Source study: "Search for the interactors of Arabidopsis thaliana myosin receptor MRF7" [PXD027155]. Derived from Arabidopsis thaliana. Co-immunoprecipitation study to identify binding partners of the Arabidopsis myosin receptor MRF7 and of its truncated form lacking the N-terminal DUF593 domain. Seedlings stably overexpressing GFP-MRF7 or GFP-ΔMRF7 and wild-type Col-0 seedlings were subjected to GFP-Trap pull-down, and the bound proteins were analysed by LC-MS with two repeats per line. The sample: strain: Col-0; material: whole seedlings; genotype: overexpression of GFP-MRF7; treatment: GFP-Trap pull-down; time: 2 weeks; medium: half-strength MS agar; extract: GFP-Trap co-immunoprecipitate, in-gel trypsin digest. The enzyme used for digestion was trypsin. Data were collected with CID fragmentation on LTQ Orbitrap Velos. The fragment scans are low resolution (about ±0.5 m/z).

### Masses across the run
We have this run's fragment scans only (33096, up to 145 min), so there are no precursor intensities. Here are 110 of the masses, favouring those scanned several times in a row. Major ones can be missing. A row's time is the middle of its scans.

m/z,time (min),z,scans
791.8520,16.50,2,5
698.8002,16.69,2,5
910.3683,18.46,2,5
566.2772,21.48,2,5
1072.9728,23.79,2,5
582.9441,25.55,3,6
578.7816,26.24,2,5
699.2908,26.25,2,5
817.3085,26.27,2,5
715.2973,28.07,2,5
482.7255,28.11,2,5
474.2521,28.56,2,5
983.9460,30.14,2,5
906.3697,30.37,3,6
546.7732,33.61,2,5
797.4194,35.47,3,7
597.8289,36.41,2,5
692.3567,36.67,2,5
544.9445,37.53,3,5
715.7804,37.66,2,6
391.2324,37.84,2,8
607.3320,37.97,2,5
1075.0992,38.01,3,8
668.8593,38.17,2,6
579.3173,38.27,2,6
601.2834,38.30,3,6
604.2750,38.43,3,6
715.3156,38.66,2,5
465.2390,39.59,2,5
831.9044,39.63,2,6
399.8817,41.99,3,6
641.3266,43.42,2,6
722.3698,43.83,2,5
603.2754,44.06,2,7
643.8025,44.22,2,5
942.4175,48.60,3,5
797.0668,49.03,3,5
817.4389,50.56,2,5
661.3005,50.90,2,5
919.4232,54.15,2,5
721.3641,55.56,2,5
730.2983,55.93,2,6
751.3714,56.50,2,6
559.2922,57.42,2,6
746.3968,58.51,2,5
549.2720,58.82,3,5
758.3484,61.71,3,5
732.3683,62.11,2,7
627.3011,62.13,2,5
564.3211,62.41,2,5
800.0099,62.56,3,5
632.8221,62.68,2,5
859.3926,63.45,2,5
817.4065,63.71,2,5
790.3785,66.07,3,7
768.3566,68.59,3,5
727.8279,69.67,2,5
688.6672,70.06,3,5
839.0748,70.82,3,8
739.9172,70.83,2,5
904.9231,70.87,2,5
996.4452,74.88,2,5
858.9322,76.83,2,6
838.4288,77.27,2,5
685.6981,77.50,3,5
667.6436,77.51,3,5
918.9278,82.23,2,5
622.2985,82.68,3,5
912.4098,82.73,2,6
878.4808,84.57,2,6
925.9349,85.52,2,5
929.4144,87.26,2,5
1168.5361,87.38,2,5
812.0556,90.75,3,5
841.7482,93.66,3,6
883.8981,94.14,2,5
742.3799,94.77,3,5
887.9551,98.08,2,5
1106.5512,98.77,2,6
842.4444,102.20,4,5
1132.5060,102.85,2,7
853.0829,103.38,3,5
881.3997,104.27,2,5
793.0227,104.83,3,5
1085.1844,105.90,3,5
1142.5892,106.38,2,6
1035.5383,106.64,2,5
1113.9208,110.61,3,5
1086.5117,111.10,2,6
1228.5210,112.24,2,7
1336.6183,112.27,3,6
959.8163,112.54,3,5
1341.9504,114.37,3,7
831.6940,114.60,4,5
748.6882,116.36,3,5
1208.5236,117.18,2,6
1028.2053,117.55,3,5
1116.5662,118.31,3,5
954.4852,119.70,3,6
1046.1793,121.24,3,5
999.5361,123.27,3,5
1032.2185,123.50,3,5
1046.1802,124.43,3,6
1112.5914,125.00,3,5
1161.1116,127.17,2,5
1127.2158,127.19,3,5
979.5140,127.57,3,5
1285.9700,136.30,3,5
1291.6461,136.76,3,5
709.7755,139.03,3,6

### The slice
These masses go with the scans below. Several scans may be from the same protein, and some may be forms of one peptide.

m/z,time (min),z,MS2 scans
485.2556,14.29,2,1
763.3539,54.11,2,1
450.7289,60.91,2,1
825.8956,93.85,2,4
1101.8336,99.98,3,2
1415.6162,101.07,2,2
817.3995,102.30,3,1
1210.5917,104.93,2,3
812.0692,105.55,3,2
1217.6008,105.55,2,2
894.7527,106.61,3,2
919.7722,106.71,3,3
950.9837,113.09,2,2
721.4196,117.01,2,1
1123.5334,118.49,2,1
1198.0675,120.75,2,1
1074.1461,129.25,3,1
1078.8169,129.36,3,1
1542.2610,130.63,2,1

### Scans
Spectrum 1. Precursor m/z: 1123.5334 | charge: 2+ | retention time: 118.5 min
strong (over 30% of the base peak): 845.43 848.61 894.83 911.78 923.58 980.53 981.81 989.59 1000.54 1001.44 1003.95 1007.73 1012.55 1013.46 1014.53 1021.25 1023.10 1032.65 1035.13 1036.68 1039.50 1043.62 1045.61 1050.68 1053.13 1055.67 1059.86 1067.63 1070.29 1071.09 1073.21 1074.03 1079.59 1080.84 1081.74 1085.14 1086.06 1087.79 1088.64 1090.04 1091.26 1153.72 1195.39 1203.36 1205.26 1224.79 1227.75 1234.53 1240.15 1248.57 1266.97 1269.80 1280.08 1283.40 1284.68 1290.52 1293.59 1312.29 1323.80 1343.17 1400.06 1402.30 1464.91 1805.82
Leading candidate: VRGSQVESISDSSSTSDAGYLT
Probability: 35%
Also possible: GAM(+15.99)EYTIVVAETADSPATLQY - 5%; anything else - 60%
More than one sequence is compatible with the scan.
Ion assignments (top candidate):
- y10, 1001.44
- y11, 1088.64
- y12, 1203.36
- y13, 1290.52
- b10, 1043.62

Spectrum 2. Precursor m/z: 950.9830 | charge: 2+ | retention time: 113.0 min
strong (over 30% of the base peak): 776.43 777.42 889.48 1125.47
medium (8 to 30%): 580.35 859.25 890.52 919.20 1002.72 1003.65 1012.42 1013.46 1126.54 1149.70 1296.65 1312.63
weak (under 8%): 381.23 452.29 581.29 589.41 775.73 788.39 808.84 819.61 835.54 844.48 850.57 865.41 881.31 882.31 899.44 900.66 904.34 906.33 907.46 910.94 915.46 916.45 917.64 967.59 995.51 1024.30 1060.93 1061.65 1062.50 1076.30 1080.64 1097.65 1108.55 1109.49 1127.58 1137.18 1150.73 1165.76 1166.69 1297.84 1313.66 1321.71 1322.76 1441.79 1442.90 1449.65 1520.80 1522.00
Leading candidate: LAM(+15.99)QEFM(+31.99)ILPVGAASFK
Probability: 90%
Ion assignments:
- y3, 381.23
- y4, 452.29
- y6, 580.35
- y8, 776.43
- y9, 889.48
- y10, 1002.72
- y11, 1165.76
- y12, 1312.63
- y13, 1441.79
- y15++, 859.25
- b5, 589.41
- b7, 899.44
- b8, 1012.42
- b9, 1125.47
- b11, 1321.71
- b13, 1449.65
- b14, 1520.80
- b7-H2O, 881.31
- b8-NH3, 995.51
- b9-NH3, 1108.55
- a9, 1097.65
- y6 isotope, 581.29
- y8 isotope, 777.42
- y9 isotope, 890.52
- y10 isotope, 1003.65
- b8 isotope, 1013.46
- b9 isotope, 1126.54
- y11 isotope, 1166.69
- y12 isotope, 1313.66
- b11 isotope, 1322.76
- y13 isotope, 1442.90

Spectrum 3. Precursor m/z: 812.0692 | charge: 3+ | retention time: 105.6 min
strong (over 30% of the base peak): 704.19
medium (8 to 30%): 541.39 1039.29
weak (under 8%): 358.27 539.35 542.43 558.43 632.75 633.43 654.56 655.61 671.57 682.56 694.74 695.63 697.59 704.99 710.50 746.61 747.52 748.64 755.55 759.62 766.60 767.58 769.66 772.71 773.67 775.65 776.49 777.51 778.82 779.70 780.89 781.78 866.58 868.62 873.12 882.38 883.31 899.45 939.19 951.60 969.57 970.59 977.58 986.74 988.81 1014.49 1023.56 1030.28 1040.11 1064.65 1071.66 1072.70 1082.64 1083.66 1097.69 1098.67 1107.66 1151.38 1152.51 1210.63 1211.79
Leading candidate: MTTEC(+71.04)GTEVQIVGDDLLVTNPK
Probability: 65%
Also possible: anything else - 35%
Ion assignments:
- y3, 358.27
- y5, 558.43
- y6, 671.57
- y9, 1014.49
- y10, 1071.66
- b9, 1023.56
- b19++, 1039.29
- y5-NH3, 541.39
- y5-NH3 isotope, 542.43
- y10 isotope, 1072.70

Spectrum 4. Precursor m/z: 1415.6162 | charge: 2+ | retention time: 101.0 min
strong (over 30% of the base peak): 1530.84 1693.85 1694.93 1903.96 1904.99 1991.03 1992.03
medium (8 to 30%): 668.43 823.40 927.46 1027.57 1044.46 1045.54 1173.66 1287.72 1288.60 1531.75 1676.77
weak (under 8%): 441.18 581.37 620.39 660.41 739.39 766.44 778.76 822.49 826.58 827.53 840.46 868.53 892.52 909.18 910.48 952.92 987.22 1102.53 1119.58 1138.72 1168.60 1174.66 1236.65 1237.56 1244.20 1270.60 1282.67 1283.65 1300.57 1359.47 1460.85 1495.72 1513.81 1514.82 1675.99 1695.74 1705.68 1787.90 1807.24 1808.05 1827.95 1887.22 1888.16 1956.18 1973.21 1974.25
Leading candidate: YGANVDGYSPIYNENEW(+31.99)SASGDVYK
Probability: 90%
Ion assignments:
- y5, 581.37
- y6, 668.43
- y7, 739.39
- y8, 826.58
- y9, 1044.46
- y10, 1173.66
- y11, 1287.72
- y13, 1530.84
- y14, 1693.85
- y16, 1903.96
- y17, 1991.03
- b6, 620.39
- b8, 840.46
- b9, 927.46
- b12, 1300.57
- y9-NH3, 1027.57
- y11-NH3, 1270.60
- y13-NH3, 1513.81
- y14-NH3, 1676.77
- b7-NH3, 660.41
- b8-H2O, 822.49
- b8-NH3, 823.40
- b9-NH3, 910.48
- b11-H2O, 1119.58
- b12-H2O, 1282.67
- b12-NH3, 1283.65
- y9 isotope, 1045.54
- y10 isotope, 1174.66
- y11 isotope, 1288.60
- y13-NH3 isotope, 1514.82
- y13 isotope, 1531.75
- y14 isotope, 1694.93
- y17 isotope, 1992.03

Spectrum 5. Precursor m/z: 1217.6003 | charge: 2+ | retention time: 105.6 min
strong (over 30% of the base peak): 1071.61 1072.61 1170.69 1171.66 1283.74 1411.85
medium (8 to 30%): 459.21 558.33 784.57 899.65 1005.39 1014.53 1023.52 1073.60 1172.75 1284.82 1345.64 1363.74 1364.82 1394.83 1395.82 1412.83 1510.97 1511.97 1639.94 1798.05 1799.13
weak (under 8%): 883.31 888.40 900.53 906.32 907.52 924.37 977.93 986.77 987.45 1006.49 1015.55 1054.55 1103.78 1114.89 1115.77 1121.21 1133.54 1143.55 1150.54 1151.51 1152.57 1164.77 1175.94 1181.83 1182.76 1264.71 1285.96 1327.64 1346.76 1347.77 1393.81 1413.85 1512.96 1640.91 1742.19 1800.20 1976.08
Leading candidate: MTTEC(+71.04)GTEVQIVGDDLLVTNPK
Probability: 65%
Also possible: anything else - 35%
Ion assignments:
- y4, 459.21
- y5, 558.33
- y7, 784.57
- y9, 1014.53
- y10, 1071.61
- y11, 1170.69
- y12, 1283.74
- y13, 1411.85
- y14, 1510.97
- y15, 1639.94
- y17, 1798.05
- y18++, 986.77
- b8, 924.37
- b9, 1023.52
- b10, 1151.51
- b11, 1264.71
- b12, 1363.74
- b18, 1976.08
- y10-NH3, 1054.55
- y13-H2O, 1393.81
- y13-NH3, 1394.83
- b8-H2O, 906.32
- b9-H2O, 1005.39
- b10-H2O, 1133.54
- b12-H2O, 1345.64
- y8 or y17++, 899.65
- b9-H2O isotope, 1006.49
- y9 isotope, 1015.55
- y10 isotope, 1072.61
- y11 isotope, 1171.66
- y12 isotope, 1284.82
- b12 isotope, 1364.82
- y13-NH3 isotope, 1395.82
- y13 isotope, 1412.83
- y14 isotope, 1511.97
- y15 isotope, 1640.91
- y17 isotope, 1799.13

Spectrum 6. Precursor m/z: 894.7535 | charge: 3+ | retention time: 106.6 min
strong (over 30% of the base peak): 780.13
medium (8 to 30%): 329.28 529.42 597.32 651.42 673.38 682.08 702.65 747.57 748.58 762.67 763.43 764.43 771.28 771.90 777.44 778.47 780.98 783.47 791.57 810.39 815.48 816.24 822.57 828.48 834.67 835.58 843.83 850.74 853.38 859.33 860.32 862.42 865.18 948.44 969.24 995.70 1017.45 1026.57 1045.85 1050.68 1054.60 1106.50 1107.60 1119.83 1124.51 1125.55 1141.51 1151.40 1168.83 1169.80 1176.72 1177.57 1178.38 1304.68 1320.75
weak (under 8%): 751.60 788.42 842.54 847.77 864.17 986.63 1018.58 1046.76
Leading candidate: NSPFFTTNSGAPVWNNNSSMTVGPR
Probability: 90%
Ion assignments:
- y3, 329.28
- y5, 529.42
- y7, 747.57
- y8, 834.67
- y9, 948.44
- y11, 1176.72
- y12++, 682.08
- y14++, 780.13
- y15++, 815.48
- y20++, 1045.85
- b11, 1124.51
- b13, 1320.75
- b7-H2O, 777.44
- b11-NH3, 1107.60
- b22-H2O++, 1168.83
- y7 isotope, 748.58
- b11 isotope, 1125.55

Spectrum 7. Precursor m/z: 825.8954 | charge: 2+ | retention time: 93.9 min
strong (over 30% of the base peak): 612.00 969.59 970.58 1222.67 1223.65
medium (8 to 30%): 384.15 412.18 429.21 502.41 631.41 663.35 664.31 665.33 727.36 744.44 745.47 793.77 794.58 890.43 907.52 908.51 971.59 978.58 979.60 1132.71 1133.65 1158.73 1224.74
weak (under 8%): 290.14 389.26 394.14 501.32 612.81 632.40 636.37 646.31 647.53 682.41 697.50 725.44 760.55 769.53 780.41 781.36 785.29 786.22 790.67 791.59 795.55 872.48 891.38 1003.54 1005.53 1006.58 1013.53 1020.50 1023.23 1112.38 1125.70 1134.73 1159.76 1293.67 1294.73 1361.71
Leading candidate: EAGMQDM(+15.99)LKIVEDR
Probability: 60%
Also possible: EAGMQDM(+15.99)KLIVEDR - 10%; EAGM(+15.99)QDMLKIVEDR - 10%; anything else - 20%
Ion assignments (top candidate):
- y2, 290.14
- y5, 631.41
- y7, 872.48
- y11++, 697.50
- b4, 389.26
- b9, 1020.50
- b12, 1361.71
- b9-NH3, 1003.54

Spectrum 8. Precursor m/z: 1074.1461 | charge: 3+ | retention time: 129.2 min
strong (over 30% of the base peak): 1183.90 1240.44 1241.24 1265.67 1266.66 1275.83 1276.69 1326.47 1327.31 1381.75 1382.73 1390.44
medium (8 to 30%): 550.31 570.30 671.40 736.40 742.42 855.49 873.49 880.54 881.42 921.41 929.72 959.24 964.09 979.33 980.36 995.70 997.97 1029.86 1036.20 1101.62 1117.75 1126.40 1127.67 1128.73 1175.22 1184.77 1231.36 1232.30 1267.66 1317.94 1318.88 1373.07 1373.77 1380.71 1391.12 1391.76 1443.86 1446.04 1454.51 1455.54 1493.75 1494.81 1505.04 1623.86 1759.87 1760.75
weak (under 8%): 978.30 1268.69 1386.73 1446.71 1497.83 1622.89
Leading candidate: DPTQQTAIDNFMVHELDGTQNEWGWC(+57.02)K
Probability: 99%
Ion assignments:
- y4, 550.31
- y5, 736.40
- y7, 979.33
- y10, 1265.67
- y11, 1380.71
- y12, 1493.75
- y13, 1622.89
- y14, 1759.87
- y14++, 880.54
- y16++, 995.70
- y18++, 1126.40
- y19++, 1183.90
- y20++, 1240.44
- y21++, 1275.83
- y22++, 1326.47
- y23++, 1390.44
- y24++, 1454.51
- y25++, 1505.04
- y26+++, 1036.20
- b5, 570.30
- b6, 671.40
- b7, 742.42
- b8, 855.49
- b17++, 978.30
- y7 isotope, 980.36
- y10 isotope, 1266.66
- y14 isotope, 1760.75

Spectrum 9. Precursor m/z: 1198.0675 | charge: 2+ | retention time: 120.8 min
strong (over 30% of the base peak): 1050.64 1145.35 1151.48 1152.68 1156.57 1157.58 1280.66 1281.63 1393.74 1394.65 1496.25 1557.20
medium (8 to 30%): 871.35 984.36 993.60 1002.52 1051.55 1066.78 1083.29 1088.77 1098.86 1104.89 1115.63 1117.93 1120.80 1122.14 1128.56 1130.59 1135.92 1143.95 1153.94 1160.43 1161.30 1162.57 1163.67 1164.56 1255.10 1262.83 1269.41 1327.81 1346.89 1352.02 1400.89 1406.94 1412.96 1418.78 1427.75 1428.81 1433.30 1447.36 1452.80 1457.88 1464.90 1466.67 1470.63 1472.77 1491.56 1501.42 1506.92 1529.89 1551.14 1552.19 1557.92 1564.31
Leading candidate: ADEDTIDELIETGNSEQIFQK
Probability: 90%
Ion assignments:
- y8, 993.60
- y9, 1050.64
- y10, 1151.48
- y11, 1280.66
- y12, 1393.74
- y13, 1506.92
- y20++, 1162.57
- b9, 1002.52
- b10, 1115.63
- b8-H2O, 871.35
- y9 isotope, 1051.55
- y10 isotope, 1152.68
- y11 isotope, 1281.63
- y12 isotope, 1394.65

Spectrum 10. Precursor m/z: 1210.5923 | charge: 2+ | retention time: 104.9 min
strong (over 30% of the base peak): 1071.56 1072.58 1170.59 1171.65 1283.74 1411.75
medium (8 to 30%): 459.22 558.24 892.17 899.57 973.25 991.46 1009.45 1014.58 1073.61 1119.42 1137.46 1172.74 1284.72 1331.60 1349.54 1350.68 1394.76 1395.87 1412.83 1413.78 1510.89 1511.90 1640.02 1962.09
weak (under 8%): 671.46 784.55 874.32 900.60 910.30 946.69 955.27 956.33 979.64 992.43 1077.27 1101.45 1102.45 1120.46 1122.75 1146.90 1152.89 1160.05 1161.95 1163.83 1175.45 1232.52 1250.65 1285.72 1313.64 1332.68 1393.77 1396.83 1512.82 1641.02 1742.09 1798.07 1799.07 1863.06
Leading candidate: MTTEC(+57.02)GTEVQIVGDDLLVTNPK
Probability: 99%
Ion assignments:
- y4, 459.22
- y5, 558.24
- y6, 671.46
- y7, 784.55
- y8, 899.57
- y9, 1014.58
- y10, 1071.56
- y11, 1170.59
- y12, 1283.74
- y13, 1411.75
- y14, 1510.89
- y15, 1640.02
- y17, 1798.07
- y18++, 979.64
- b8, 910.30
- b9, 1009.45
- b10, 1137.46
- b11, 1250.65
- b12, 1349.54
- b18, 1962.09
- y13-H2O, 1393.77
- y13-NH3, 1394.76
- b9-H2O, 991.46
- b10-H2O, 1119.42
- b11-H2O, 1232.52
- b12-H2O, 1331.60
- y8 isotope, 900.60
- b9-H2O isotope, 992.43
- y10 isotope, 1072.58
- y11 isotope, 1171.65
- y12 isotope, 1284.72
- b12 isotope, 1350.68
- y13-NH3 isotope, 1395.87
- y13 isotope, 1412.83
- y14 isotope, 1511.90
- y15 isotope, 1641.02
- y17 isotope, 1799.07

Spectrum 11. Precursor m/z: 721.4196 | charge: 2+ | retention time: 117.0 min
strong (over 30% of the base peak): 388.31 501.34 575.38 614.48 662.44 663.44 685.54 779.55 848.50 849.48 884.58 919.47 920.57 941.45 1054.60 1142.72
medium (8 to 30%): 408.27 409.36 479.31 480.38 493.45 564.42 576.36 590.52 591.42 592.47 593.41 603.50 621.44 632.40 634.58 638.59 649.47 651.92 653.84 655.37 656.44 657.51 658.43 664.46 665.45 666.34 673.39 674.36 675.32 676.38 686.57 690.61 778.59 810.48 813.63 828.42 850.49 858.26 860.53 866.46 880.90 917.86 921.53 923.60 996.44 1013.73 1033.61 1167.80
Leading candidate: SLVEEAQALILQK
Probability: 99%
Ion assignments:
- y3, 388.31
- y4, 501.34
- y5, 614.48
- y6, 685.54
- y7, 813.63
- y8, 884.58
- y9, 1013.73
- y10, 1142.72
- y11++, 621.44
- b8, 828.42
- b9, 941.45
- b10, 1054.60
- b11, 1167.80
- b8-H2O, 810.48
- b9-H2O, 923.60
- y6 isotope, 686.57

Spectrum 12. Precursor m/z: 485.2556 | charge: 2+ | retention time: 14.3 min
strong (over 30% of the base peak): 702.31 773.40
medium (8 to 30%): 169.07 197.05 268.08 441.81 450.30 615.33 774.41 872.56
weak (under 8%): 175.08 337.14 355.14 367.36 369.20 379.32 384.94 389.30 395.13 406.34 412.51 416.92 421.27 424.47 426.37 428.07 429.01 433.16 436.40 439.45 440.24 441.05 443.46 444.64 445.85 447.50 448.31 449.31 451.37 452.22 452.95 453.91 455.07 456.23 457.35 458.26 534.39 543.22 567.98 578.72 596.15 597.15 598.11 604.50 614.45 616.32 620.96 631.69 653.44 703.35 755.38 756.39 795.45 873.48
Leading candidate: PVASEPVDR
Probability: 99%
Ion assignments:
- y1, 175.08
- y3, 389.30
- y5, 615.33
- y6, 702.31
- y7, 773.40
- y8, 872.56
- b2, 197.05
- b3, 268.08
- b4, 355.14
- b8, 795.45
- y7-H2O, 755.38
- b4-H2O, 337.14
- a2, 169.07
- y5 isotope, 616.32
- y6 isotope, 703.35
- y7 isotope, 774.41
- y8 isotope, 873.48

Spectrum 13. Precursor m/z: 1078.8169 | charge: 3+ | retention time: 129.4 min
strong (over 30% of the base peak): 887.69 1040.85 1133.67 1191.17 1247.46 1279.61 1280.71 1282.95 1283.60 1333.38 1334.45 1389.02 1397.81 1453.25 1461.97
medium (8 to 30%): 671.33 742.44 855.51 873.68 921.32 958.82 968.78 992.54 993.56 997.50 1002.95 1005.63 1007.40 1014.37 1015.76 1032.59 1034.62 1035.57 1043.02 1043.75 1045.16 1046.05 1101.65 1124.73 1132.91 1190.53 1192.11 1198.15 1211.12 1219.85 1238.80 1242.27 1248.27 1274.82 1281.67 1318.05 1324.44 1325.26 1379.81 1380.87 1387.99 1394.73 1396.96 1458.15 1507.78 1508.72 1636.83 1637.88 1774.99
Against scan 8, this peptide measures about 14.01 Da heavier. Recurring here: scan 8's b6 and b7. Moved by the same mass: scan 8's y7 to 993.56, y10 to 1279.61, y11 to 1394.73, y12 to 1507.78, y13 to 1636.83.
Leading candidate: DPTQQTAIDNFMVHELDGTQNEWGWC(+71.04)K
Probability: 65%
Also possible: anything else - 35%
Ion assignments:
- y7, 993.56
- y10, 1279.61
- y11, 1394.73
- y12, 1507.78
- y13, 1636.83
- y14++, 887.69
- y19++, 1190.53
- y20++, 1247.46
- y21++, 1282.95
- y22++, 1333.38
- y26+++, 1040.85
- b6, 671.33
- b7, 742.44
- b16++, 921.32
- b18++, 1007.40
- y10 isotope, 1280.71
- y12 isotope, 1508.72
- y13 isotope, 1637.88

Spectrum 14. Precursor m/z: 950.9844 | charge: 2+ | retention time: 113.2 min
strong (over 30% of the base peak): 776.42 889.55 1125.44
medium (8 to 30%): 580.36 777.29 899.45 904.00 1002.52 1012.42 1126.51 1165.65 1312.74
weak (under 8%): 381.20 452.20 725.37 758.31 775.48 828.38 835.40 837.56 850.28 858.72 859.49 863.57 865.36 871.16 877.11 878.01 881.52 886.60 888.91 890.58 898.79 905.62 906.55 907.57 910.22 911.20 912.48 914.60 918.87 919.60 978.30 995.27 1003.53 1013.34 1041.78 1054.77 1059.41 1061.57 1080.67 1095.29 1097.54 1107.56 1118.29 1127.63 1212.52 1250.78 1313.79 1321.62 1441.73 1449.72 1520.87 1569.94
The same precursor as scan 2 and at about the same time. The peaks in common include scan 2's y4, y6, y8, y9, y10, y11, y12 and y13.
Leading candidate: LAM(+15.99)QEFM(+31.99)ILPVGAASFK
Probability: 90%
Ion assignments:
- y3, 381.20
- y4, 452.20
- y6, 580.36
- y8, 776.42
- y9, 889.55
- y10, 1002.52
- y11, 1165.65
- y12, 1312.74
- y13, 1441.73
- b7, 899.45
- b8, 1012.42
- b9, 1125.44
- b11, 1321.62
- b13, 1449.72
- b14, 1520.87
- b9-H2O, 1107.56
- a9, 1097.54
- y8 isotope, 777.29
- y9 isotope, 890.58
- y10 isotope, 1003.53
- b8 isotope, 1013.34
- b9 isotope, 1126.51
- y12 isotope, 1313.79

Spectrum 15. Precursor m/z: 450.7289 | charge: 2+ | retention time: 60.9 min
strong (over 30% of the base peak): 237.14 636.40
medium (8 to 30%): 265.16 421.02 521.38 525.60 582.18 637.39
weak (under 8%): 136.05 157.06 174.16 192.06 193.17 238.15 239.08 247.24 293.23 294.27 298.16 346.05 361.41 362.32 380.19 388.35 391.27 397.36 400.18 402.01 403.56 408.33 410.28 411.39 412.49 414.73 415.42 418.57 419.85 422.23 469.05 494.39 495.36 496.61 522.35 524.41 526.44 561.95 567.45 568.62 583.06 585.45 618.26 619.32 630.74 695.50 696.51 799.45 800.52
Leading candidate: TYDLNFK
Probability: 99%
Ion assignments:
- y3, 408.33
- y4, 521.38
- y5, 636.40
- y6, 799.45
- y6++, 400.18
- b2, 265.16
- b3, 380.19
- a2, 237.14
- y4 isotope, 522.35
- y5 isotope, 637.39
- y6 isotope, 800.52

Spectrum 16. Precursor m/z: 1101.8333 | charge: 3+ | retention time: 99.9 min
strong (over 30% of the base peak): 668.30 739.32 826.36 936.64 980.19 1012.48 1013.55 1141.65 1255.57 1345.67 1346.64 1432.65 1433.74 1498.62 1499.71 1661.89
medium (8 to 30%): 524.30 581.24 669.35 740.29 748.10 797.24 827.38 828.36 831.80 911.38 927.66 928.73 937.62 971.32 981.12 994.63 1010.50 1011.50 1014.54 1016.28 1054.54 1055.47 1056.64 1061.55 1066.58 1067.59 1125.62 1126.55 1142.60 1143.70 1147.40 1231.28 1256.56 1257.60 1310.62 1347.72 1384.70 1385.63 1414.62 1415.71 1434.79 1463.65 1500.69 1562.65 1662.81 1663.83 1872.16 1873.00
Compared with scan 4, this peptide measures about 473.26 Da heavier. Recurring here: that scan's y5, y6, y7 and y8.
Leading candidate: YVDKYGANVDGYSPIYNENEWSASGDVYK
Probability: 99%
Ion assignments:
- y4, 524.30
- y5, 581.24
- y6, 668.30
- y7, 739.32
- y8, 826.36
- y9, 1012.48
- y10, 1141.65
- y11, 1255.57
- y12, 1384.70
- y13, 1498.62
- y14, 1661.89
- y14++, 831.80
- y16++, 936.64
- y17++, 980.19
- y18++, 1061.55
- y20++, 1147.40
- y26++, 1463.65
- b8, 911.38
- b9, 1010.50
- b10, 1125.62
- b12, 1345.67
- b13, 1432.65
- b13-H2O, 1414.62
- b13-NH3, 1415.71
- y7 isotope, 740.29
- y8 isotope, 827.38
- b9 isotope, 1011.50
- y9 isotope, 1013.55
- b10 isotope, 1126.55
- y10 isotope, 1142.60
- y11 isotope, 1256.56
- b12 isotope, 1346.64
- y12 isotope, 1385.63
- b13 isotope, 1433.74
- y13 isotope, 1499.71
- y14 isotope, 1662.81

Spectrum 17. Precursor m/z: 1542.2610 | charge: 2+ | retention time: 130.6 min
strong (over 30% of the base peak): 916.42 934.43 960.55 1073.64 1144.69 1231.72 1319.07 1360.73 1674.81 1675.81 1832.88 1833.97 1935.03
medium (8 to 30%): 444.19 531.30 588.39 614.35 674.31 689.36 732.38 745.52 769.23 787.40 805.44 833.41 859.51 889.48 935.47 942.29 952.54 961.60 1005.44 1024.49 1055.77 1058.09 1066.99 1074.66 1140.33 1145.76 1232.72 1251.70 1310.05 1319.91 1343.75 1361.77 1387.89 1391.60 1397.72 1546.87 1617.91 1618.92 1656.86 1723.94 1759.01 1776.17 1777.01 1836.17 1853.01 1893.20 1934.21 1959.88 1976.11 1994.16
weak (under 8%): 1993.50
Leading candidate: TTSGTPFLFPTTGTGAWESALTNTLSPGDR
Probability: 99%
Ion assignments:
- y4, 444.19
- y5, 531.30
- y7, 745.52
- y8, 859.51
- y9, 960.55
- y10, 1073.64
- y11, 1144.69
- y12, 1231.72
- y13, 1360.73
- y14, 1546.87
- y15, 1617.91
- y16, 1674.81
- y18, 1832.88
- y22++, 1140.33
- y25++, 1319.07
- y27++, 1397.72
- b8, 805.44
- b9, 952.54
- b12, 1251.70
- b17, 1723.94
- b18, 1853.01
- y13-NH3, 1343.75
- y16-H2O, 1656.86
- b7-H2O, 674.31
- b8-H2O, 787.40
- b9-H2O, 934.43
- b9-H2O isotope, 935.47
- y9 isotope, 961.60
- y10 isotope, 1074.66
- y11 isotope, 1145.76
- y12 isotope, 1232.72
- y13 isotope, 1361.77
- y15 isotope, 1618.92
- y16 isotope, 1675.81
- y18 isotope, 1833.97

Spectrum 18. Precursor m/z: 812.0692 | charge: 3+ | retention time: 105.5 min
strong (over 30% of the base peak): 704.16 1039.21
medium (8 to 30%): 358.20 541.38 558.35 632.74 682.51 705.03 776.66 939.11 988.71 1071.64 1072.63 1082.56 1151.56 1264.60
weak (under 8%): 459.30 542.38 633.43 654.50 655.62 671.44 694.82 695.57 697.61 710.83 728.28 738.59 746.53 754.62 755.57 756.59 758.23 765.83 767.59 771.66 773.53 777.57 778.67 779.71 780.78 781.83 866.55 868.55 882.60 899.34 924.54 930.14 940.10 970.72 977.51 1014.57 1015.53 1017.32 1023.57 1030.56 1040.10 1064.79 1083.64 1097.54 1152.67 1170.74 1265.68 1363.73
Relative to scan 10, this peptide measures about 14.02 Da heavier. Recurring here: scan 10's y4, y5, y6, y9, y10 and y11. Shifted by that mass: scan 10's b9 to 1023.57, b10 to 1151.56, b11 to 1264.60, b12 to 1363.73.
Leading candidate: MTTEC(+71.04)GTEVQIVGDDLLVTNPK
Probability: 60%
Also possible: anything else - 40%
Ion assignments:
- y3, 358.20
- y4, 459.30
- y5, 558.35
- y6, 671.44
- y9, 1014.57
- y10, 1071.64
- y11, 1170.74
- b9, 1023.57
- b10, 1151.56
- b11, 1264.60
- b11++, 632.74
- b12, 1363.73
- b12++, 682.51
- b13++, 710.83
- b17++, 939.11
- b18++, 988.71
- b19++, 1039.21
- y5-NH3, 541.38
- y5-NH3 isotope, 542.38
- y10 isotope, 1072.63
- b11 isotope, 1265.68

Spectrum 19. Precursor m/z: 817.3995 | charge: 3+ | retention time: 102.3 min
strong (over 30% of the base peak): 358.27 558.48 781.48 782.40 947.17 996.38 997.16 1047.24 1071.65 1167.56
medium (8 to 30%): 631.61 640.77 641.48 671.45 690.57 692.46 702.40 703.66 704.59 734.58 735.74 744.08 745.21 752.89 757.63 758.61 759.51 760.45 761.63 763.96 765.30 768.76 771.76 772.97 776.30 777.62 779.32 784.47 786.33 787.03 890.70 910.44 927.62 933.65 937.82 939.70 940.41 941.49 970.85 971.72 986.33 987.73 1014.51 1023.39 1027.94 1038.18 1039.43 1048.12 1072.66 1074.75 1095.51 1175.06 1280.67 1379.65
Leading candidate: M(+15.99)TTEC(+57.02)GTE(+14.02)VQIVGDDLLVTNPK
Probability: 30%
Also possible: M(+15.99)TTE(+14.02)C(+57.02)GTEVQIVGDDLLVTNPK - 10%; anything else - 60%
Same sequence; the site is what is uncertain.
Ion assignments (top candidate):
- y3, 358.27
- y5, 558.48
- y6, 671.45
- y7, 784.47
- y9, 1014.51
- y10, 1071.65
- b8, 940.41
- b9, 1039.43
- b10, 1167.56
- b11, 1280.67
- b11++, 640.77
- b12, 1379.65
- b12++, 690.57
- b14++, 776.30
- b16++, 890.70
- b17++, 947.17
- b18++, 996.38
- b19++, 1047.24
- b7-H2O, 779.32
- b18-H2O++, 987.73
- b19-H2O++, 1038.18
- y10 isotope, 1072.66

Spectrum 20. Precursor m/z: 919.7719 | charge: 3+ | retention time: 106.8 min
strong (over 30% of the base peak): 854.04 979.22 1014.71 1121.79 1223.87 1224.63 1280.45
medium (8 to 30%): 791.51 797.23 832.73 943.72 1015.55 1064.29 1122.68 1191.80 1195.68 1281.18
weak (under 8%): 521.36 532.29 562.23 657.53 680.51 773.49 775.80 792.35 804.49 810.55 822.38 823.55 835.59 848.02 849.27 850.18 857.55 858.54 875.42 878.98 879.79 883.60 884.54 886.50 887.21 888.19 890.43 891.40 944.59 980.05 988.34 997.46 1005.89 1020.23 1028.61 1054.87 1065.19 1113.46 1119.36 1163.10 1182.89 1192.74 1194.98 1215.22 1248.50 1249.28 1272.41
Leading candidate: VVIGM(+15.99)DVAASEFYSEDKTYDLNFK
Probability: 99%
Ion assignments:
- y4, 521.36
- y8, 1028.61
- y13++, 835.59
- y15++, 943.72
- y16++, 979.22
- y17++, 1014.71
- y18++, 1064.29
- y19++, 1121.79
- y20++, 1194.98
- y20+++, 797.23
- y21++, 1223.87
- y22++, 1280.45
- y22+++, 854.04

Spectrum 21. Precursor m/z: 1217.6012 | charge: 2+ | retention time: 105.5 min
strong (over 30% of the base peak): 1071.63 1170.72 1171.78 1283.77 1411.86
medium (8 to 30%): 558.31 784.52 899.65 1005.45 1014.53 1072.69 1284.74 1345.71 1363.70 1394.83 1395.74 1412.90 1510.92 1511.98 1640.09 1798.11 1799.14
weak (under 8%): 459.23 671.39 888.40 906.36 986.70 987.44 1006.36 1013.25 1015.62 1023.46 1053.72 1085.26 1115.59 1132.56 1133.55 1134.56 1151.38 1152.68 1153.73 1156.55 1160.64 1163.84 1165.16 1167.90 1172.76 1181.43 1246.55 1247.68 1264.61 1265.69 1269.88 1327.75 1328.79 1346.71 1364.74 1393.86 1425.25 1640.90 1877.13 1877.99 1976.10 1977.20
Against scan 10, the neutral mass is about 14.02 Da heavier. Recurring here: scan 10's y9, y10, y11, y12, y13, y14, y15 and y17. Shifted by that mass, divided by the ion's charge: scan 10's b9 to 1023.46, b11 to 1264.61, b12 to 1363.70, b18 to 1976.10, y18++ to 986.70.
Leading candidate: MTTEC(+71.04)GTEVQIVGDDLLVTNPK
Probability: 70%
Also possible: anything else - 30%
Ion assignments:
- y4, 459.23
- y5, 558.31
- y6, 671.39
- y7, 784.52
- y9, 1014.53
- y10, 1071.63
- y11, 1170.72
- y12, 1283.77
- y13, 1411.86
- y14, 1510.92
- y15, 1640.09
- y17, 1798.11
- y18++, 986.70
- b9, 1023.46
- b11, 1264.61
- b12, 1363.70
- b18, 1976.10
- y10-H2O, 1053.72
- y11-H2O, 1152.68
- y13-H2O, 1393.86
- y13-NH3, 1394.83
- b8-H2O, 906.36
- b9-H2O, 1005.45
- b10-H2O, 1133.55
- b11-H2O, 1246.55
- b12-H2O, 1345.71
- y8 or y17++, 899.65
- b9-H2O isotope, 1006.36
- y9 isotope, 1015.62
- y10 isotope, 1072.69
- y11 isotope, 1171.78
- y12 isotope, 1284.74
- b12 isotope, 1364.74
- y13-NH3 isotope, 1395.74
- y13 isotope, 1412.90
- y14 isotope, 1511.98
- y15 isotope, 1640.90
- y17 isotope, 1799.14
- b18 isotope, 1977.20

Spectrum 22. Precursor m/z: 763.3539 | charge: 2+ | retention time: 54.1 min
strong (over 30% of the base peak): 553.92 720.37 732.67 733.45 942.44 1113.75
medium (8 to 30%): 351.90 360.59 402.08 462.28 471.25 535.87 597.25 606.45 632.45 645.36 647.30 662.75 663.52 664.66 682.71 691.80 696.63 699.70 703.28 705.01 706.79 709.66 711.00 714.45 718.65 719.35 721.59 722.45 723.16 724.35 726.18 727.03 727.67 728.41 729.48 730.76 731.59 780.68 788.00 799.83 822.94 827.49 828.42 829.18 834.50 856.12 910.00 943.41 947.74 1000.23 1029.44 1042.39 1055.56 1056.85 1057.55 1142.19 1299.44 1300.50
Leading candidate: IIDELDTEM(+15.99)DSTK
Probability: 90%
Ion assignments:
- y5, 597.25
- y6, 726.18
- y7, 827.49
- y8, 942.44
- y9, 1055.56
- y11, 1299.44
- b4, 471.25
- y7 isotope, 828.42
- y8 isotope, 943.41
- y11 isotope, 1300.50

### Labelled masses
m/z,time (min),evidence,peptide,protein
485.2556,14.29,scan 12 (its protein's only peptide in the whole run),PVASEPVDR,LIR1 (rests on one peptide)
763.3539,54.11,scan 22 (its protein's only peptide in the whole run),IIDELDTEM(+15.99)DSTK,SYP61 (rests on one peptide)
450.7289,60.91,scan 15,TYDLNFK,ENO2
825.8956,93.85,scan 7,EAGMQDM(+15.99)LKIVEDR (uncertain),"CYP38, if the peptide is right"
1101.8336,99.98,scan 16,YVDKYGANVDGYSPIYNENEWSASGDVYK,PSBR
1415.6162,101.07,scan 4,YGANVDGYSPIYNENEW(+31.99)SASGDVYK,PSBR
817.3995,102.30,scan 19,M(+15.99)TTEC(+57.02)GTE(+14.02)VQIVGDDLLVTNPK (only a guess),"ENO2, if the peptide is right"
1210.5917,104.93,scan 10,MTTEC(+57.02)GTEVQIVGDDLLVTNPK,ENO2
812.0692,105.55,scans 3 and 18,MTTEC(+71.04)GTEVQIVGDDLLVTNPK (uncertain),"ENO2, if the peptide is right"
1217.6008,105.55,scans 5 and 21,MTTEC(+71.04)GTEVQIVGDDLLVTNPK (uncertain),"ENO2, if the peptide is right"
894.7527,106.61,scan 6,NSPFFTTNSGAPVWNNNSSMTVGPR,CAT2
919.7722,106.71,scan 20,VVIGM(+15.99)DVAASEFYSEDKTYDLNFK,ENO2
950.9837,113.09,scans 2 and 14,LAM(+15.99)QEFM(+31.99)ILPVGAASFK,ENO2
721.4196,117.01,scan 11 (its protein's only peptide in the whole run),SLVEEAQALILQK,Uncharacterized protein (A0A654GDX4) (rests on one peptide)
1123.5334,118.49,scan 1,VRGSQVESISDSSSTSDAGYLT (only a guess),-
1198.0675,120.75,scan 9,ADEDTIDELIETGNSEQIFQK,SYP132
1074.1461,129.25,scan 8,DPTQQTAIDNFMVHELDGTQNEWGWC(+57.02)K,ENO2
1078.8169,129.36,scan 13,DPTQQTAIDNFMVHELDGTQNEWGWC(+71.04)K (uncertain),"ENO2, if the peptide is right"
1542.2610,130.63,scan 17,TTSGTPFLFPTTGTGAWESALTNTLSPGDR,AGT1

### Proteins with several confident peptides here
- Scans 2, 8, 10, 14, 15 and 20: 5 peptides of Bifunctional enolase 2/transcriptional activator (ENO2, P25696). These scans cover residues 82-108, 168-184, 245-268 and 314-335 of its 444 residues. Scans 3, 5, 13, 18, 19 and 21 may belong here too.
- Scans 4 and 16: 2 peptides of Photosystem II 10 kDa polypeptide, chloroplastic (PSBR, P27202). These scans cover residues 80-108 of its 140 residues.